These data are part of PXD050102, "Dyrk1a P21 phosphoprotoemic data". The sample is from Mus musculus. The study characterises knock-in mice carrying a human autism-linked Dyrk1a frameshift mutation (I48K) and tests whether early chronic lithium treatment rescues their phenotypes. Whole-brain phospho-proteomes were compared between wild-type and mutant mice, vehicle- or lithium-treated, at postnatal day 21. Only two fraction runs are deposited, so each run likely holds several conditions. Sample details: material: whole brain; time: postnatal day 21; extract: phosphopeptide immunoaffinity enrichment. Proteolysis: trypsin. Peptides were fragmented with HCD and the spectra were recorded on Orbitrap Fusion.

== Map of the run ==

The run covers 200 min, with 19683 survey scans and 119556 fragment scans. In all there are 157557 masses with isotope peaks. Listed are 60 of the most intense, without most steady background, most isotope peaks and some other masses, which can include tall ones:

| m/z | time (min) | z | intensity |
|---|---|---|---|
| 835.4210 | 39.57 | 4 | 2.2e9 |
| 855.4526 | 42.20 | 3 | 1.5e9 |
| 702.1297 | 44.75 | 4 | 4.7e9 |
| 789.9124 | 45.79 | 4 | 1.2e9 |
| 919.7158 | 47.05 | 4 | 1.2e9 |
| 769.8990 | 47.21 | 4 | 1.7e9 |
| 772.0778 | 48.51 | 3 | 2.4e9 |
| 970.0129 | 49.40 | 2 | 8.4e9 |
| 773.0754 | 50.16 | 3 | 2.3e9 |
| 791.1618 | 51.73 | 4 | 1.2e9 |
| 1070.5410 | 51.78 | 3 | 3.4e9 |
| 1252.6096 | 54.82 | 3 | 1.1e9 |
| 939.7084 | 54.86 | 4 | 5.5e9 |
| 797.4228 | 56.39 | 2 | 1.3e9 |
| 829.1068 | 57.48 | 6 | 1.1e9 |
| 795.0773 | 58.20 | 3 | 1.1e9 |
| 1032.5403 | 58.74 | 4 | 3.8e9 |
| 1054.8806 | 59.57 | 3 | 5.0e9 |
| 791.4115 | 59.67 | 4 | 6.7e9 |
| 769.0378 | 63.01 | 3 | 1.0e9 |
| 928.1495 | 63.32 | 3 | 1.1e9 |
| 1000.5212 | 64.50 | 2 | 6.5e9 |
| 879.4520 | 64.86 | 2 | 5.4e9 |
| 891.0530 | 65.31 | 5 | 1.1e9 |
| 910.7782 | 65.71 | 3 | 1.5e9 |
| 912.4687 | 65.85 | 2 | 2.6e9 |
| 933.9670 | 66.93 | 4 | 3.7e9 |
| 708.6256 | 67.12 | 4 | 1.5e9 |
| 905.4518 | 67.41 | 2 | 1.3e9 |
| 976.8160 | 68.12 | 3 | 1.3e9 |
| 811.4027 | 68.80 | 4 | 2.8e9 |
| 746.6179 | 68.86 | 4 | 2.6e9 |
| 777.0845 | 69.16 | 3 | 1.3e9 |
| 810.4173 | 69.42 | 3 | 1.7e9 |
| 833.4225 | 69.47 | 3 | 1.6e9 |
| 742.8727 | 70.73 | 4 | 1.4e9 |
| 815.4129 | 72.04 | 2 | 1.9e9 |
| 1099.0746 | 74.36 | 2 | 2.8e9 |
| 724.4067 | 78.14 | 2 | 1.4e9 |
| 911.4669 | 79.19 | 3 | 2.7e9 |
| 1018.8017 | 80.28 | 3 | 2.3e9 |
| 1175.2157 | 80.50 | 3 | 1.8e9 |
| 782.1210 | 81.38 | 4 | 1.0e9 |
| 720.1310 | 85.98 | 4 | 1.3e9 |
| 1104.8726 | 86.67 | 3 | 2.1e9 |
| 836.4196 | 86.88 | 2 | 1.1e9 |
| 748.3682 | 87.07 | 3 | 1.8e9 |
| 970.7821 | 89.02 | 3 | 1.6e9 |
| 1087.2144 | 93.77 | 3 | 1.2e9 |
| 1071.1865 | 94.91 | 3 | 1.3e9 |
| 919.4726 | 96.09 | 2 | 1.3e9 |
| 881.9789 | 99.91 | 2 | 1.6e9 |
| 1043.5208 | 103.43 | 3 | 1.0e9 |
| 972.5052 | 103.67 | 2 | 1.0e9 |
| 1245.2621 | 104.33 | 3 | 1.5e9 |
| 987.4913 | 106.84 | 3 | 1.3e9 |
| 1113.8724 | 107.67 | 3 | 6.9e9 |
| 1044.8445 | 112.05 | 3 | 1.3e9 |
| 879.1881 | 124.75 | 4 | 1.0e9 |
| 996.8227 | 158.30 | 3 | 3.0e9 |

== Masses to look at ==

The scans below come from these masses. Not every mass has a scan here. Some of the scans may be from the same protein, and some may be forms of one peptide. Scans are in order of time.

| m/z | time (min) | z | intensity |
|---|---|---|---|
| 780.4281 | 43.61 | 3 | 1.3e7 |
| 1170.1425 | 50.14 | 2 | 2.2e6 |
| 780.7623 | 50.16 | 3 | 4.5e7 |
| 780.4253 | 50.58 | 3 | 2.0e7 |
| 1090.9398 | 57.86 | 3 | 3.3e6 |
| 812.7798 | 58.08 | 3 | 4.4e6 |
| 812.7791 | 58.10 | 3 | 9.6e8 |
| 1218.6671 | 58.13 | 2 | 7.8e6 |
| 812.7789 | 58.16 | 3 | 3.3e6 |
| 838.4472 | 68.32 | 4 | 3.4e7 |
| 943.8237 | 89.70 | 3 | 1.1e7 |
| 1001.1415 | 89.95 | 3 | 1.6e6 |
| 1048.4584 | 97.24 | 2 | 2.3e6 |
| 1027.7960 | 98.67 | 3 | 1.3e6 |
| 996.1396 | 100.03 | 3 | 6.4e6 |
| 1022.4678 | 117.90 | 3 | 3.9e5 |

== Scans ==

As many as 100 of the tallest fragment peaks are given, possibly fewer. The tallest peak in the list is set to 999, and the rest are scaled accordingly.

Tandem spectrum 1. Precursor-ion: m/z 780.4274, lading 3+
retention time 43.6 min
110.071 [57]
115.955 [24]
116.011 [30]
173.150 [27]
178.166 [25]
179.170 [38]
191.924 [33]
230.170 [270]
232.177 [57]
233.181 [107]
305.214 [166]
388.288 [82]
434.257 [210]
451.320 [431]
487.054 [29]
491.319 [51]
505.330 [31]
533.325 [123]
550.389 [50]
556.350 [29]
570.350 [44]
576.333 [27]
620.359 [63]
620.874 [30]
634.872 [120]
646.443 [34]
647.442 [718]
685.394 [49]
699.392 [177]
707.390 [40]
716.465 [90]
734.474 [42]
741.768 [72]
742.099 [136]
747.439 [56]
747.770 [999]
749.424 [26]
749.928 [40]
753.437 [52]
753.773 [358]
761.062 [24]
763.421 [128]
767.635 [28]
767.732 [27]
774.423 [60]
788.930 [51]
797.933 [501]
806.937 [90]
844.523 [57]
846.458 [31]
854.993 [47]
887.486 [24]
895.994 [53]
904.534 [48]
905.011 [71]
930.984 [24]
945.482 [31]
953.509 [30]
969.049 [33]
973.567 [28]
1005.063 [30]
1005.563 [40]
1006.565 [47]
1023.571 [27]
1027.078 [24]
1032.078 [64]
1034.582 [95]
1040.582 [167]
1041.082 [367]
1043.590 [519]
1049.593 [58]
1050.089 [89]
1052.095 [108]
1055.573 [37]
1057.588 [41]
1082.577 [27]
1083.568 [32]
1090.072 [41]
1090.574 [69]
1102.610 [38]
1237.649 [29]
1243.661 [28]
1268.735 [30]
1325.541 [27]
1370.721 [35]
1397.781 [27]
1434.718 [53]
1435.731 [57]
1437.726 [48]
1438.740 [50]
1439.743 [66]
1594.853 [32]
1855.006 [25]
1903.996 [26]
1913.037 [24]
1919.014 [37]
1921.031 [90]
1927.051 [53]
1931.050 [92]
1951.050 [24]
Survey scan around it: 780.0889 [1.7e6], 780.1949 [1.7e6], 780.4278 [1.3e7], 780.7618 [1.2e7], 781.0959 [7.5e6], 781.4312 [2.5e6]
Likeliest peptide: (tmtpro)-EVSSK(tmtpro)EEQS(ph)PVK(tmtpro)
P(correct): 99%
Fragment ions:
mz,ion
747.770,prec-H3PO4+++
647.442,y_3+
797.933,b_9-H3PO4++
451.320,y_1+
434.257,b_1+
699.392,b_7++
305.214,cleaved tag
763.421,b_8++
533.325,b_2+
634.872,b_6++
716.465,y_4-H3PO4+
620.359,b_3+
774.423,prec-H2O+++
844.523,y_5-H3PO4+
895.994,b_11-H3PO4++
550.389,y_2+
854.993,y_10-H3PO4++
570.350,b_5++
707.390,b_4+
1102.610,y_7-H3PO4+
1594.853,b_9-H3PO4+
505.330,a_2+
846.458,b_10-H3PO4++
1268.735,b_6+
953.509,y_11++
973.567,y_6-H3PO4+
1397.781,b_7+

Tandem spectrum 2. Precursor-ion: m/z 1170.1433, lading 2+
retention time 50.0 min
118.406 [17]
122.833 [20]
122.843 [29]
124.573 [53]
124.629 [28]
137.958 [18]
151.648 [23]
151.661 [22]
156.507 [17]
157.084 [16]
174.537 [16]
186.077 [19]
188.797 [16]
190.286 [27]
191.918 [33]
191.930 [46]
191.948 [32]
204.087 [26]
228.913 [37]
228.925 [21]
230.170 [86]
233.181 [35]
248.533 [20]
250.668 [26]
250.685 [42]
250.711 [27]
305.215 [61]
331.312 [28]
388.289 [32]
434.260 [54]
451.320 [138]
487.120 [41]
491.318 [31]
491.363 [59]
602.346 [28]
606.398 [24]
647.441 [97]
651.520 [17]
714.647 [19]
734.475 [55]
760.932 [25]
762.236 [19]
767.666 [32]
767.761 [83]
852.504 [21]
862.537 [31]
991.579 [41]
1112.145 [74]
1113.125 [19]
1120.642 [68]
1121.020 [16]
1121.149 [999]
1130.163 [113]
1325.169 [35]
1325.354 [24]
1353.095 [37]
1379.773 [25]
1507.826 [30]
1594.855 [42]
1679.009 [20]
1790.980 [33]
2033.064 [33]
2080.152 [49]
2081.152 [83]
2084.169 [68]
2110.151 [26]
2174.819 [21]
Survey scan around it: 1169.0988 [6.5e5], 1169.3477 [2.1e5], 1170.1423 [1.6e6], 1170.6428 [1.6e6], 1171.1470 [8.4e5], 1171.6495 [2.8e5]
Same neutral mass as scan 1, at another charge, but 6 min later. A modification may sit on another residue here, which would move the fragments between the two sites. Shared peaks include scan 1's b_1+, y_1+ and y_3+.
Likeliest peptide: (tmtpro)-EVS(ph)SK(tmtpro)EEQSPVK(tmtpro)
P(correct): 75%
Alternative assignments: (tmtpro)-EVSS(ph)K(tmtpro)EEQSPVK(tmtpro) (25%)
Fragment ions, taking the likeliest candidate:
mz,ion
1121.149,prec-H3PO4++
451.320,y_1+
647.441,y_3+
305.215,cleaved tag
734.475,y_4+
434.260,b_1+
1594.855,b_9-H3PO4+
991.579,y_6+
1790.980,b_11-H3PO4+
862.537,y_5+
1507.826,b_8-H3PO4+
602.346,b_3-H3PO4+
1379.773,b_7-H3PO4+

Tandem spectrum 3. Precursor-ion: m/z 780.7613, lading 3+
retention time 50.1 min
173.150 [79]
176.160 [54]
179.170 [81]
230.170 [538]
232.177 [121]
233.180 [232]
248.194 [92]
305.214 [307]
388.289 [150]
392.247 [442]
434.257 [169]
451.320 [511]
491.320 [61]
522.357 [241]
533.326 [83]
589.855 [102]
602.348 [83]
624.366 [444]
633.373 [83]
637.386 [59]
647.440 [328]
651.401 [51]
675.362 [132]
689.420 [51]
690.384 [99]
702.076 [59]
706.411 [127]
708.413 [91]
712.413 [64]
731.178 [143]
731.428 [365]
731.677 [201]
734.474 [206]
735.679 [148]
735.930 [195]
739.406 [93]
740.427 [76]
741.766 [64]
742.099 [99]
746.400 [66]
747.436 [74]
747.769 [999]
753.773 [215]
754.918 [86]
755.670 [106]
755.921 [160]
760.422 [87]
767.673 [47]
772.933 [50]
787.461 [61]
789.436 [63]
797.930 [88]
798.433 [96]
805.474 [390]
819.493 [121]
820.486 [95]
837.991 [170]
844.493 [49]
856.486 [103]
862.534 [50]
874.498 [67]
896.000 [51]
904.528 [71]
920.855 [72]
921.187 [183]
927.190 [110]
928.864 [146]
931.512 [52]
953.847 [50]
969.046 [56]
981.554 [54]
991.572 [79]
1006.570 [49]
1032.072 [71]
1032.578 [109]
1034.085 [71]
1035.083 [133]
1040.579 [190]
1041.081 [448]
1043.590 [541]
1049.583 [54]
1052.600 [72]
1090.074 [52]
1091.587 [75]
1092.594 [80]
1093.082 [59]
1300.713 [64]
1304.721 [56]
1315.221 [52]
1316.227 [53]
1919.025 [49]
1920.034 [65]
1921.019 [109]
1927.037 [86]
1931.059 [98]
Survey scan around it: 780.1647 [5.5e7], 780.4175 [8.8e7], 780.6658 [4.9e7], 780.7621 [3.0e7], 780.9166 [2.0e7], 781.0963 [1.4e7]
Likeliest peptide: (tmtpro)-EVS(ph)SK(tmtpro)EEQSPVK(tmtpro) at M+1
P(correct): 85%
Alternative assignments: (tmtpro)-EVSS(ph)K(tmtpro)EEQSPVK(tmtpro) at M+1 (10%)
Fragment ions, taking the likeliest candidate:
mz,ion
747.769,prec-H3PO4+++
451.320,y_1+
647.440,y_3+
305.214,cleaved tag
734.474,y_4+
434.257,b_1+
690.384,b_7-H3PO4++
798.433,b_9-H3PO4++ isotope
820.486,y_9++
797.930,b_9-H3PO4++
533.326,b_2+
602.348,b_3-H3PO4+
991.572,y_6+
904.528,y_11-H3PO4++
896.000,b_11-H3PO4++
862.534,y_5+

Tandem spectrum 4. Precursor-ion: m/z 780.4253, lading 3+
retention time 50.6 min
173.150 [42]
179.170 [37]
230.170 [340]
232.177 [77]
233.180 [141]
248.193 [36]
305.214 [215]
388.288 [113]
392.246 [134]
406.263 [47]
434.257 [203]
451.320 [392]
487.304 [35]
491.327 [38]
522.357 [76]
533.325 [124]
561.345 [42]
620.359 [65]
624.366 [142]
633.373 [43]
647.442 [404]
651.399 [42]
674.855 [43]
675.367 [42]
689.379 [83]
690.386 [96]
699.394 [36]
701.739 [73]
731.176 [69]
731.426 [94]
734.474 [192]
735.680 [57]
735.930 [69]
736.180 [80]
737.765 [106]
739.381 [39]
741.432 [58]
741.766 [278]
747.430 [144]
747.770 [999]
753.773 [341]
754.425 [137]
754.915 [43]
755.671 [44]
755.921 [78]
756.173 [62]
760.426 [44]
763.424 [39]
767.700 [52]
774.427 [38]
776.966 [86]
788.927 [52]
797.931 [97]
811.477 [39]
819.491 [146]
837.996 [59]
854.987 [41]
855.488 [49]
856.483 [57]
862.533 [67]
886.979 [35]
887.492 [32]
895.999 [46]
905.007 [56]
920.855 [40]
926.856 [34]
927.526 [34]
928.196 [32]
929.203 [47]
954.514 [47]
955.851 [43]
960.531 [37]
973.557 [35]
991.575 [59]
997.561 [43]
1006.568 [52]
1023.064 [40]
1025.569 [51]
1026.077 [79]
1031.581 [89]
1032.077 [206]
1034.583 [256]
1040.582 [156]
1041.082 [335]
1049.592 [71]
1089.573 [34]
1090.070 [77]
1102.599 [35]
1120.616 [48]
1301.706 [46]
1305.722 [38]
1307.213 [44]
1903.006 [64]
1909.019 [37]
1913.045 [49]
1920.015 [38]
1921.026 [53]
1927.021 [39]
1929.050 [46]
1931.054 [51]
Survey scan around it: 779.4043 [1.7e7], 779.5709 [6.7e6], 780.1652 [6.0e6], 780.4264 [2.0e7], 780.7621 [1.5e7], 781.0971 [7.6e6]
The same precursor as scan 1, but 7 min later. A modification may sit on another residue here, which would move the fragments between the two sites. Shared peaks include scan 1's b_1+, b_2+, b_3+, y_1+ and y_3+.
Likeliest peptide: (tmtpro)-EVSS(ph)K(tmtpro)EEQSPVK(tmtpro)
P(correct): 99%
Fragment ions:
mz,ion
747.770,prec-H3PO4+++
647.442,y_3+
451.320,y_1+
305.214,cleaved tag
434.257,b_1+
734.474,y_4+
533.325,b_2+
797.931,b_9-H3PO4++
690.386,b_7-H3PO4++
776.966,y_8++
689.379,b_4-H3PO4+
862.533,y_5+
620.359,b_3+
991.575,y_6+
855.488,y_10-H3PO4++ isotope
1120.616,y_7+
406.263,a_1+
895.999,b_11-H3PO4++
674.855,b_6++
561.345,b_5-H3PO4++
854.987,y_10-H3PO4++
739.381,b_7++
811.477,y_9-H3PO4++
774.427,prec-H2O+++
973.557,y_6-H2O+
1102.599,y_7-H2O+

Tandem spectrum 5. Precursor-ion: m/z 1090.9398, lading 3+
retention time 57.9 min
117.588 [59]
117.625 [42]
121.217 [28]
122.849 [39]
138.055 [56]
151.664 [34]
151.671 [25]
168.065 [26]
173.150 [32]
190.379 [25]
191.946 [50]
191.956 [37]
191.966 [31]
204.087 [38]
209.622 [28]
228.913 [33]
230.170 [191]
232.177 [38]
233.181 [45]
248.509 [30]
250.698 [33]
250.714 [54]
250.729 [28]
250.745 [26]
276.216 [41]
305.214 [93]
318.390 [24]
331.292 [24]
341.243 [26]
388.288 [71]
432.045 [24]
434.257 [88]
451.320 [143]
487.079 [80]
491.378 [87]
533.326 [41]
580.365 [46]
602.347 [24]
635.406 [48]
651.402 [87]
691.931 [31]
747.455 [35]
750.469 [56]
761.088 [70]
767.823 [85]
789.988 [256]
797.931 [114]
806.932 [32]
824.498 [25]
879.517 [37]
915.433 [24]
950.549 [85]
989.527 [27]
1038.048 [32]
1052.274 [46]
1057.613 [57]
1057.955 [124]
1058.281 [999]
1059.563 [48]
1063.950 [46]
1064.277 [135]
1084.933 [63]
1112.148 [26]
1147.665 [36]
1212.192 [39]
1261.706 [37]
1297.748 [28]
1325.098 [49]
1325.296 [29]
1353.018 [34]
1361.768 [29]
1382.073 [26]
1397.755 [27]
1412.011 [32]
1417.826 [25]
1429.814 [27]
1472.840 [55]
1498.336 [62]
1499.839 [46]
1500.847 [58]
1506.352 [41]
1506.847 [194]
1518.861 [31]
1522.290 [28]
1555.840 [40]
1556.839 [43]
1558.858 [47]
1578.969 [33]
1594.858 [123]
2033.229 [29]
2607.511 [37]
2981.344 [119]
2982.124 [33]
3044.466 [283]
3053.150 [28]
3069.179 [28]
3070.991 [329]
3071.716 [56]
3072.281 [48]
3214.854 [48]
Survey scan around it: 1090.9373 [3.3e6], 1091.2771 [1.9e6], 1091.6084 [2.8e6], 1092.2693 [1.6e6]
Compared with scan 1, this peptide measures about 931.54 Da heavier. Recurring here: that scan's b_1+, b_2+ and y_1+. Shifted by that mass: that scan's y_3+ to 1578.969 (y_9+ here).
Likeliest peptide: (tmtpro)-EVSSK(tmtpro)EEQS(ph)PVK(tmtpro)AEVAEK(tmtpro)
P(correct): 98%
Fragment ions:
mz,ion
1058.281,prec-H3PO4+++
789.988,y_9++
451.320,y_1+
1594.858,b_9-H3PO4+
797.931,b_9-H3PO4++
305.214,cleaved tag
434.257,b_1+
651.402,y_3+
950.549,y_6+
1084.933,prec-H2O+++
750.469,y_4+
580.365,y_2+
533.326,b_2+
1212.192,b_14-H3PO4++
1261.706,b_15-H3PO4++
879.517,y_5+
1147.665,b_13-H3PO4++
1578.969,y_9+
691.931,y_7++
1361.768,b_17-H3PO4++
1112.148,b_12-H3PO4++
824.498,y_10-H3PO4++
602.347,b_3-H2O+

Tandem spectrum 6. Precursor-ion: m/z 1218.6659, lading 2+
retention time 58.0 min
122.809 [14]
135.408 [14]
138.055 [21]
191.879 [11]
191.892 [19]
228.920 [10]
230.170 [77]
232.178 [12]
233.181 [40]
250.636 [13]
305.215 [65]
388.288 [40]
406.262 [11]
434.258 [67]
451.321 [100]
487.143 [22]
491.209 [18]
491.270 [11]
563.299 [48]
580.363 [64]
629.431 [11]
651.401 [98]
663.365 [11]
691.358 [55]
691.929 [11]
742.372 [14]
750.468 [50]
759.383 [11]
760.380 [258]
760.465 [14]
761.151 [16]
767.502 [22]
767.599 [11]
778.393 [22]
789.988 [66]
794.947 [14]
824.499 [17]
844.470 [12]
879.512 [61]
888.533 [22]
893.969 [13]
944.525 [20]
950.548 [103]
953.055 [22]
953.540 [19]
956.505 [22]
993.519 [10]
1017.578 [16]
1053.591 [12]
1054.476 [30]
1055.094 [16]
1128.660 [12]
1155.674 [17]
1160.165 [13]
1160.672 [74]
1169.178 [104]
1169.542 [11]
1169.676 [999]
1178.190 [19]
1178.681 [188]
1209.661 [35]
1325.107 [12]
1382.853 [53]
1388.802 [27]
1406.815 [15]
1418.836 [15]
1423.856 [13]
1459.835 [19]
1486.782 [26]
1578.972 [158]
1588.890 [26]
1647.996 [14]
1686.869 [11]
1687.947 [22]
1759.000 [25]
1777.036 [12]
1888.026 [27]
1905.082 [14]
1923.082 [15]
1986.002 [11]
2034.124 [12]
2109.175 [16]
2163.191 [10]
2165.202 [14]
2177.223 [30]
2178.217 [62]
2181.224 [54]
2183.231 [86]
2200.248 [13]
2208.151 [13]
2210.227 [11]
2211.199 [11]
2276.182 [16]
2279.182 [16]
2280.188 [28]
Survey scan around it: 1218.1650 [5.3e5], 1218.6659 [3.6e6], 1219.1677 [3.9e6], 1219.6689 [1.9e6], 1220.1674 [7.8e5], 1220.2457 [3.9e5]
Compared with scan 5, this peptide measures about 834.48 Da lighter. The peaks in common include scan 5's y_2+, y_3+, y_4+, y_5+, y_6+, y_7++, y_9+ and y_9++.
Likeliest peptide: (tmtpro)-EEQS(ph)PVK(tmtpro)AEVAEK(tmtpro)
P(correct): 99%
Fragment ions:
mz,ion
1169.676,prec-H3PO4++
760.380,b_4-H3PO4+
1578.972,y_9+
950.548,y_6+
451.321,y_1+
651.401,y_3+
434.258,b_1+
789.988,y_9++
305.215,cleaved tag
580.363,y_2+
879.512,y_5+
691.358,b_3+
1382.853,y_7+
750.468,y_4+
563.299,b_2+
1209.661,prec-H2O++
1054.476,b_6+
1888.026,b_12-H3PO4+
1388.802,b_7-H3PO4+
1588.890,b_9-H3PO4+
1486.782,b_7+
1759.000,b_11-H3PO4+
956.505,b_6-H3PO4+
1687.947,b_10-H3PO4+
953.055,y_12-H3PO4++
888.533,y_11-H3PO4++
944.525,b_12-H3PO4++
1459.835,b_8-H3PO4+
824.499,y_10-H3PO4++
1647.996,y_10-H3PO4+
1905.082,y_12-H3PO4+
794.947,b_9-H3PO4++
663.365,a_3+
1686.869,b_9+
1986.002,b_12+
629.431,PVK(tmtpro) internal
691.929,y_7++
406.262,a_1+

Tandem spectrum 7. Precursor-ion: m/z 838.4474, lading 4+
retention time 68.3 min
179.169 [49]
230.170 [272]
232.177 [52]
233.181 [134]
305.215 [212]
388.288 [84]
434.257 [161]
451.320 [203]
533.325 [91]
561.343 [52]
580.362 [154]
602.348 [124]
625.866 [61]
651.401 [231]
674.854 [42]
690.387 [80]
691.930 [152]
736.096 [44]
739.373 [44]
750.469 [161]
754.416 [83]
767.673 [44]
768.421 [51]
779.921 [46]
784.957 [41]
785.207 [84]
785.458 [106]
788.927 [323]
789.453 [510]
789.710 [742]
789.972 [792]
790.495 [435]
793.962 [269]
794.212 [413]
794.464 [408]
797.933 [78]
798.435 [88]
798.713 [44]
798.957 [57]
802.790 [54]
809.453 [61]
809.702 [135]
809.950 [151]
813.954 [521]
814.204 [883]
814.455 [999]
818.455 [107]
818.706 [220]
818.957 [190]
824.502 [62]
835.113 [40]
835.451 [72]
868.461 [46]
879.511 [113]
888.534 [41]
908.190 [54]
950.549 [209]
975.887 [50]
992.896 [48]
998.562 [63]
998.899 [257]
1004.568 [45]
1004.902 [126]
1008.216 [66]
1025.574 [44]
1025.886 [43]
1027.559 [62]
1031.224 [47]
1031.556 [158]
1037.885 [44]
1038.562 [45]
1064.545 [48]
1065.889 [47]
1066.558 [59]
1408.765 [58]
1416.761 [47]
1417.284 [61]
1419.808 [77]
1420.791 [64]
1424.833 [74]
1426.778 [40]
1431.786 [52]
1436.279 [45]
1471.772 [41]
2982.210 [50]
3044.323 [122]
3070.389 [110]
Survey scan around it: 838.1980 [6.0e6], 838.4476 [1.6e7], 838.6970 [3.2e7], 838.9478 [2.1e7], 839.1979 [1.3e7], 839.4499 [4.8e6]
Relative to scan 5, the neutral mass is about 79.96 Da heavier. Shared peaks include that scan's b_2+, y_1+, y_2+, y_3+, y_4+, y_5+, y_6+ and y_7++.
Likeliest peptide: (tmtpro)-EVS(ph)SK(tmtpro)EEQS(ph)PVK(tmtpro)AEVAEK(tmtpro)
P(correct): 80%
Alternative assignments: (tmtpro)-EVSS(ph)K(tmtpro)EEQS(ph)PVK(tmtpro)AEVAEK(tmtpro) (20%)
Fragment ions, taking the likeliest candidate:
mz,ion
814.455,prec-H3PO4++++ 2nd isotope
814.204,prec-H3PO4++++ isotope
813.954,prec-H3PO4++++
651.401,y_3+
305.215,cleaved tag
950.549,y_6+
451.320,y_1+
750.469,y_4+
434.257,b_1+
580.362,y_2+
691.930,y_7++
602.348,b_3-H3PO4+
879.511,y_5+
533.325,b_2+
754.416,b_8-H3PO4++
690.387,b_7-H3PO4++
824.502,y_10-H3PO4++
625.866,b_6-H3PO4++
1066.558,y_13++
561.343,b_5-H3PO4++
739.373,b_7++
674.854,b_6++
888.534,y_11-H3PO4++

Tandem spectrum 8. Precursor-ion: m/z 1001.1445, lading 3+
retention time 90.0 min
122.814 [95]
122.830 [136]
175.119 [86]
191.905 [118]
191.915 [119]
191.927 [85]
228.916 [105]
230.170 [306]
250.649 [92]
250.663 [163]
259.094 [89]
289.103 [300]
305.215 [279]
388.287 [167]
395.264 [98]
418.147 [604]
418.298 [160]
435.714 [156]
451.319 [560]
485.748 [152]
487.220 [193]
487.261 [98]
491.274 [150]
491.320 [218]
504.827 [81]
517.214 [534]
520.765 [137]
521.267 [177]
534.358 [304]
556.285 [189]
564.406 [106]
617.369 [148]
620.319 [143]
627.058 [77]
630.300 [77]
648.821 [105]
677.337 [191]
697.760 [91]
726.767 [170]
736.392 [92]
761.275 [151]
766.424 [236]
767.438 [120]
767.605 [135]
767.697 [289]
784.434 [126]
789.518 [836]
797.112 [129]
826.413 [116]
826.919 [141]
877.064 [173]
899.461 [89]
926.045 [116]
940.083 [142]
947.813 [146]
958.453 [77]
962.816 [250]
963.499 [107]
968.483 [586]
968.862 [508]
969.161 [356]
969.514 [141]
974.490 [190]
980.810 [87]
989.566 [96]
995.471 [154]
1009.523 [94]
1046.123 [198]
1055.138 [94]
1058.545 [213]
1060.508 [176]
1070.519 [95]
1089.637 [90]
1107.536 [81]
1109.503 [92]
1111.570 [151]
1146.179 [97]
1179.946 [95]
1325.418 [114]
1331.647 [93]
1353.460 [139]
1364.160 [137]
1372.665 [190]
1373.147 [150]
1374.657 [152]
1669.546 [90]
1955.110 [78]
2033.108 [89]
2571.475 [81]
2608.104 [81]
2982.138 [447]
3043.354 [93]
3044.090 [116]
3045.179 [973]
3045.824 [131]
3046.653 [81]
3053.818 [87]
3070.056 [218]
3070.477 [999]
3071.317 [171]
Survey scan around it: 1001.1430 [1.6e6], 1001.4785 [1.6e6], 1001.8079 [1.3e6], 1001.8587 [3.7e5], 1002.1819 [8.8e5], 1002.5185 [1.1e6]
Likeliest peptide: (tmtpro)-IAELEEERS(ph)QGSTSNSDWM(ox)K(tmtpro)
P(correct): 45%
Alternative assignments: (tmtpro)-IAELEEERSQGSTSNS(ph)DWM(ox)K(tmtpro) (25%); (tmtpro)-IAELEEERSQGSTS(ph)NSDWM(ox)K(tmtpro) (10%); (tmtpro)-IAELEEERSQGS(ph)TSNSDWM(ox)K(tmtpro) (5%); anything else (15%)
Fragment ions, taking the likeliest candidate:
mz,ion
968.483,prec-H3PO4+++
451.319,y_1+
534.358,y_2-CH4SO+
305.215,cleaved tag
766.424,y_3-H2O+
1060.508,b_17-H3PO4++
418.298,b_1+
995.471,prec-NH3+++
784.434,y_3+
1109.503,b_17++
736.392,b_10-H3PO4++
899.461,y_4+

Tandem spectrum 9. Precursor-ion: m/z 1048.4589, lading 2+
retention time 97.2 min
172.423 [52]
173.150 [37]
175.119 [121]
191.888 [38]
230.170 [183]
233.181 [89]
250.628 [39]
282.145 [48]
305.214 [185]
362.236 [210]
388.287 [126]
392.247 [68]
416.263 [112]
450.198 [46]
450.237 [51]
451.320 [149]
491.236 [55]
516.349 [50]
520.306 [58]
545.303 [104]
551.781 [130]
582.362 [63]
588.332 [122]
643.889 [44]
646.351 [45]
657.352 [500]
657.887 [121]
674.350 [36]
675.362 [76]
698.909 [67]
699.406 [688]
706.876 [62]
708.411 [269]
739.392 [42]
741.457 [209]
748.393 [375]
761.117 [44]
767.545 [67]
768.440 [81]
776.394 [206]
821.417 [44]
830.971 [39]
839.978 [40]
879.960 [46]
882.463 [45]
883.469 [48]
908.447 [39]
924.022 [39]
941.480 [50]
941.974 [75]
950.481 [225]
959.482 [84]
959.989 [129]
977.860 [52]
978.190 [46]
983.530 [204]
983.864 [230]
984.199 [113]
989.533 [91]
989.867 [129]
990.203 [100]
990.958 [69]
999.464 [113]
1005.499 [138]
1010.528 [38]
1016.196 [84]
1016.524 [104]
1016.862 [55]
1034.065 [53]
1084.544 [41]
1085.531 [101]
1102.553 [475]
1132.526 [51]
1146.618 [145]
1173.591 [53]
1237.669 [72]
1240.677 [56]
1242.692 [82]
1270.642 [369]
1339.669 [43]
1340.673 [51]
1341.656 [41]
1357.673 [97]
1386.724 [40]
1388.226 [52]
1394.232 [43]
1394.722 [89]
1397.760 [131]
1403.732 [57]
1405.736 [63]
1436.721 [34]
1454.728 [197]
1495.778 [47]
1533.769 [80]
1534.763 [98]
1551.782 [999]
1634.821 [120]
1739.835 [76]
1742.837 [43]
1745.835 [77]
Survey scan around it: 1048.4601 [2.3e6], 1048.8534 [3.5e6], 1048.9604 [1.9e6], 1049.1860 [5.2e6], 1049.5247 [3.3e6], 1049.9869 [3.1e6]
Likeliest peptide: (tmtpro)-SQGS(ph)TS(ph)NSDWMK(tmtpro)
P(correct): 40%
Alternative assignments: (tmtpro)-SQGS(ph)T(ph)SNSDWMK(tmtpro) (30%); (tmtpro)-SQGST(ph)S(ph)NSDWMK(tmtpro) (15%); anything else (15%)
Fragment ions, taking the likeliest candidate:
mz,ion
305.214,cleaved tag
451.320,y_1+
999.464,prec-H3PO4++
768.440,y_3+
392.247,b_1+
582.362,y_2+
520.306,b_2+
883.469,y_4+
646.351,b_4-H3PO4+
1084.544,y_6+

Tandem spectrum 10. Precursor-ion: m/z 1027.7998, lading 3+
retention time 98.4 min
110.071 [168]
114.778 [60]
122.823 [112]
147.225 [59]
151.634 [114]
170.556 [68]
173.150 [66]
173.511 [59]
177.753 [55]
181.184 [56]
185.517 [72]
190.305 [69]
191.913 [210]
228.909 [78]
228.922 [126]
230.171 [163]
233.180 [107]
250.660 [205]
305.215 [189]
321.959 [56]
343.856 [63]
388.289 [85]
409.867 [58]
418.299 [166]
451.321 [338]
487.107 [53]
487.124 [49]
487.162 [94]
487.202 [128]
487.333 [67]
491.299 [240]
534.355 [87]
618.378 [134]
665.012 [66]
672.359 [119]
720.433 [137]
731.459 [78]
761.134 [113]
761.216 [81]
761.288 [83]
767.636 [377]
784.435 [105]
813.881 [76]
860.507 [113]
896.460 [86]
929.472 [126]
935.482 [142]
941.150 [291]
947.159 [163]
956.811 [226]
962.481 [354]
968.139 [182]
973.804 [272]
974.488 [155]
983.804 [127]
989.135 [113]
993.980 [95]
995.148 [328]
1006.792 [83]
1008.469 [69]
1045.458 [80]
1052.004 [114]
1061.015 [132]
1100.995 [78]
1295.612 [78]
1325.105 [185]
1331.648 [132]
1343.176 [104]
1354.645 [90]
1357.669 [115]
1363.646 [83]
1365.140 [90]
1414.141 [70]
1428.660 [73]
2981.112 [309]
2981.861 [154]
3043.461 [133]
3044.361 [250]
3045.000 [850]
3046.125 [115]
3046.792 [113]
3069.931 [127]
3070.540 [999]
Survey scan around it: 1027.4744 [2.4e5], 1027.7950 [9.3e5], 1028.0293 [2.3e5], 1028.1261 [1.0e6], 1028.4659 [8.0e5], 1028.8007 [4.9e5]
Likeliest peptide: (tmtpro)-IAELEEERS(ph)QGSTSNS(ph)DWM(ox)K(tmtpro)
P(correct): 50%
Alternative assignments: (tmtpro)-IAELEEERS(ph)QGSTS(ph)NSDWM(ox)K(tmtpro) (15%); (tmtpro)-IAELEEERS(ph)QGS(ph)TSNSDWM(ox)K(tmtpro) (10%); (tmtpro)-IAELEEERS(ph)QGST(ph)SNSDWM(ox)K(tmtpro) (5%); anything else (20%)
Fragment ions, taking the likeliest candidate:
mz,ion
451.321,y_1+
995.148,prec-H3PO4+++
305.215,cleaved tag
418.299,b_1+
720.433,y_3-CH4SO+
618.378,b_3+
672.359,b_9-H3PO4++
860.507,b_5+
784.435,y_3+
534.355,y_2-CH4SO+
731.459,b_4+
813.881,b_11++
1008.469,b_15++

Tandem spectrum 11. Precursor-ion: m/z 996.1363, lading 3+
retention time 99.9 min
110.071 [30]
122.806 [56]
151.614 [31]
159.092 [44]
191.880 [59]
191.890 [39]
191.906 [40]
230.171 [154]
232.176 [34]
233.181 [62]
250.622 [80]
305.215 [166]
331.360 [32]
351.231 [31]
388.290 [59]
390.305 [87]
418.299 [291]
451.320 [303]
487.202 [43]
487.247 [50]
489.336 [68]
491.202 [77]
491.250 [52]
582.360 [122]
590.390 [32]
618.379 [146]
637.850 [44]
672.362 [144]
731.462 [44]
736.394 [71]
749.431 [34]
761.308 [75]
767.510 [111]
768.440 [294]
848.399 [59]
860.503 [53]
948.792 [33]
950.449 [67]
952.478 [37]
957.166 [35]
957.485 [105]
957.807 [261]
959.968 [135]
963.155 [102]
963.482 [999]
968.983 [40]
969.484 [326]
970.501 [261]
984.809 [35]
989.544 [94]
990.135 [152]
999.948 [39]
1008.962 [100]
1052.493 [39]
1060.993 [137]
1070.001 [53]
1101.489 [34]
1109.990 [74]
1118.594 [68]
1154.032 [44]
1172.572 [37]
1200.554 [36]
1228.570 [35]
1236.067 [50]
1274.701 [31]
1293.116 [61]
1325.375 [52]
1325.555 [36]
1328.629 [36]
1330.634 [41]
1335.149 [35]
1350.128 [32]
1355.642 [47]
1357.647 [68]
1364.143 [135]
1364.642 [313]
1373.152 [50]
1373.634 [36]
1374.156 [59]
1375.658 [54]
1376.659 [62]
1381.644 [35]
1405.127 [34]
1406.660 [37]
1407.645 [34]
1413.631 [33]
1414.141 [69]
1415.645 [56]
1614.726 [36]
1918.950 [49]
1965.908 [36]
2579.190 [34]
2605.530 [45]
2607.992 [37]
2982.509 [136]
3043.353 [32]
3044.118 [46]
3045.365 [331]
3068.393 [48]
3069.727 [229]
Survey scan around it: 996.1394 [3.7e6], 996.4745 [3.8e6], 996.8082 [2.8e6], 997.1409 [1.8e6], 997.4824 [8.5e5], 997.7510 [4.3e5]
Likeliest peptide: (tmtpro)-IAELEEERSQGS(ph)TSN(deam)SDWMK(tmtpro)
P(correct): 90%
Fragment ions:
mz,ion
963.482,prec-H3PO4+++
451.320,y_1+
768.440,y_3+
418.299,b_1+
970.501,y_5+
305.215,cleaved tag
990.135,prec-H2O+++
618.379,b_3+
672.362,b_9-H2O++
1060.993,b_17-H3PO4++
959.968,b_15-H3PO4++
582.360,y_2+
1008.962,b_15++
989.544,b_6+
390.305,a_1+
1109.990,b_17++
736.394,b_10-H2O++
1118.594,b_7+
489.336,b_2+
950.449,y_14-H3PO4++
848.399,b_12-H2O++
860.503,b_5+
1236.067,y_19-H3PO4++
1918.950,b_15-H3PO4+
159.092,immonium W
637.850,b_8++
731.462,b_4+
1154.032,b_18-H3PO4++
999.948,b_15-H2O++
1200.554,y_18-H3PO4++
1614.726,y_12-H3PO4+
590.390,a_3+
1274.701,b_8+

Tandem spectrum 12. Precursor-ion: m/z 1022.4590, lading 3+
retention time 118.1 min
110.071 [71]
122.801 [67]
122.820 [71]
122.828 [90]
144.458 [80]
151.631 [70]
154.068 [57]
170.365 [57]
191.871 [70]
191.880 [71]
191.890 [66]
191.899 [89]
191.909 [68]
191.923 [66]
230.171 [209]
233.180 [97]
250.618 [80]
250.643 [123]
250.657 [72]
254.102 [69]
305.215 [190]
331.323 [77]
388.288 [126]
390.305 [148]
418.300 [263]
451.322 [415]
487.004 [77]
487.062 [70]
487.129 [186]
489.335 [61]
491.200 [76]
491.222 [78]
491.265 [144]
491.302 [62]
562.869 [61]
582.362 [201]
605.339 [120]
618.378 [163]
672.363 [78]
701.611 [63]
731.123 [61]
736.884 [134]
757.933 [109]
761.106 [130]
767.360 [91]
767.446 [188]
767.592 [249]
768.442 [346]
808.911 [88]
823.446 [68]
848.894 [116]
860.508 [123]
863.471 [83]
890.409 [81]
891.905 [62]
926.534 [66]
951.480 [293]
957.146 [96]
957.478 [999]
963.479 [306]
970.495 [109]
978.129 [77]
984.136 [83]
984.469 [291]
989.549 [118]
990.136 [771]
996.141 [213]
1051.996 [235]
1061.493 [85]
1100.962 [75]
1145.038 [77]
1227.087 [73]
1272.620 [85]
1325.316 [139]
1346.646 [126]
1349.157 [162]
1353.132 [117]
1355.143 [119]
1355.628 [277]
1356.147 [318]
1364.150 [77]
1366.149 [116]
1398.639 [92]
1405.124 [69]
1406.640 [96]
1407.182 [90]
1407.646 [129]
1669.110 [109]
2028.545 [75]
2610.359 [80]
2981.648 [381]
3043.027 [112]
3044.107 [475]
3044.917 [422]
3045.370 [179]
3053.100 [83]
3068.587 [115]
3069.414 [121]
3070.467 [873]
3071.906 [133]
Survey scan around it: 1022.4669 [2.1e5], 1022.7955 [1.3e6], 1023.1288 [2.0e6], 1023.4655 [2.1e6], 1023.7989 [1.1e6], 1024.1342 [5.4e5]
Relative to scan 11, the neutral mass is about 78.97 Da heavier. The peaks in common include that scan's b_2+, b_3+, b_5+, b_6+, y_1+, y_2+, y_3+ and y_5+.
Likeliest peptide: (tmtpro)-IAELEEERS(ph)QGS(ph)TSNSDWMK(tmtpro)
P(correct): 75%
Alternative assignments: (tmtpro)-IAELEEERS(ph)QGSTS(ph)NSDWMK(tmtpro) (10%); anything else (15%)
Fragment ions, taking the likeliest candidate:
mz,ion
451.322,y_1+
768.442,y_3+
418.300,b_1+
582.362,y_2+
305.215,cleaved tag
618.378,b_3+
390.305,a_1+
860.508,b_5+
989.549,b_6+
970.495,y_5+
1272.620,y_8+
672.363,b_9-H3PO4++
489.335,b_2+

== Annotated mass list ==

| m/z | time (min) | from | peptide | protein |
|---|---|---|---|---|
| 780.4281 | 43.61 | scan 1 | (tmtpro)-EVSSK(tmtpro)EEQS(ph)PVK(tmtpro) | Map1b |
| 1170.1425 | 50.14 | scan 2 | (tmtpro)-EVS(ph)SK(tmtpro)EEQSPVK(tmtpro) (site uncertain) | Map1b |
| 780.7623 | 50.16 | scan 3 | (tmtpro)-EVS(ph)SK(tmtpro)EEQSPVK(tmtpro) at M+1 (site uncertain) | Map1b |
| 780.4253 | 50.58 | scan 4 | (tmtpro)-EVSS(ph)K(tmtpro)EEQSPVK(tmtpro) | Map1b |
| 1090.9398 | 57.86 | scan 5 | (tmtpro)-EVSSK(tmtpro)EEQS(ph)PVK(tmtpro)AEVAEK(tmtpro) | Map1b |
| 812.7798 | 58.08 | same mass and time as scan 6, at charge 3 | (tmtpro)-EEQS(ph)PVK(tmtpro)AEVAEK(tmtpro) | Map1b |
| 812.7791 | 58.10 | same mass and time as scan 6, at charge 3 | (tmtpro)-EEQS(ph)PVK(tmtpro)AEVAEK(tmtpro) | Map1b |
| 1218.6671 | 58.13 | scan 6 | (tmtpro)-EEQS(ph)PVK(tmtpro)AEVAEK(tmtpro) | Map1b |
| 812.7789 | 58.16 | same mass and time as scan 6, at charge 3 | (tmtpro)-EEQS(ph)PVK(tmtpro)AEVAEK(tmtpro) | Map1b |
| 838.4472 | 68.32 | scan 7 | (tmtpro)-EVS(ph)SK(tmtpro)EEQS(ph)PVK(tmtpro)AEVAEK(tmtpro) (site uncertain) | Map1b |
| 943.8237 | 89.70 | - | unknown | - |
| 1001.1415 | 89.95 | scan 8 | (tmtpro)-IAELEEERS(ph)QGSTSNSDWM(ox)K(tmtpro) (site uncertain) | Map1b |
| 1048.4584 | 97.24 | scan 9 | (tmtpro)-SQGS(ph)TS(ph)NSDWMK(tmtpro) (site uncertain) | Map1b |
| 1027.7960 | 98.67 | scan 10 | (tmtpro)-IAELEEERS(ph)QGSTSNS(ph)DWM(ox)K(tmtpro) (site uncertain) | Map1b |
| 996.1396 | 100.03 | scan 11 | (tmtpro)-IAELEEERSQGS(ph)TSN(deam)SDWMK(tmtpro) | Map1b |
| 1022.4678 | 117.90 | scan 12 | (tmtpro)-IAELEEERS(ph)QGS(ph)TSNSDWMK(tmtpro) (uncertain) | Map1b, if the peptide is right |

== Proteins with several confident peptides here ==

- Scans 1, 2, 3, 4, 5, 6, 7, 8, 9, 10 and 11: 5 peptides of Microtubule-associated protein 1B (Map1b, P14873). These scans cover residues 328-347 and 606-623 of its 2464 residues. Scan 12 may belong here too.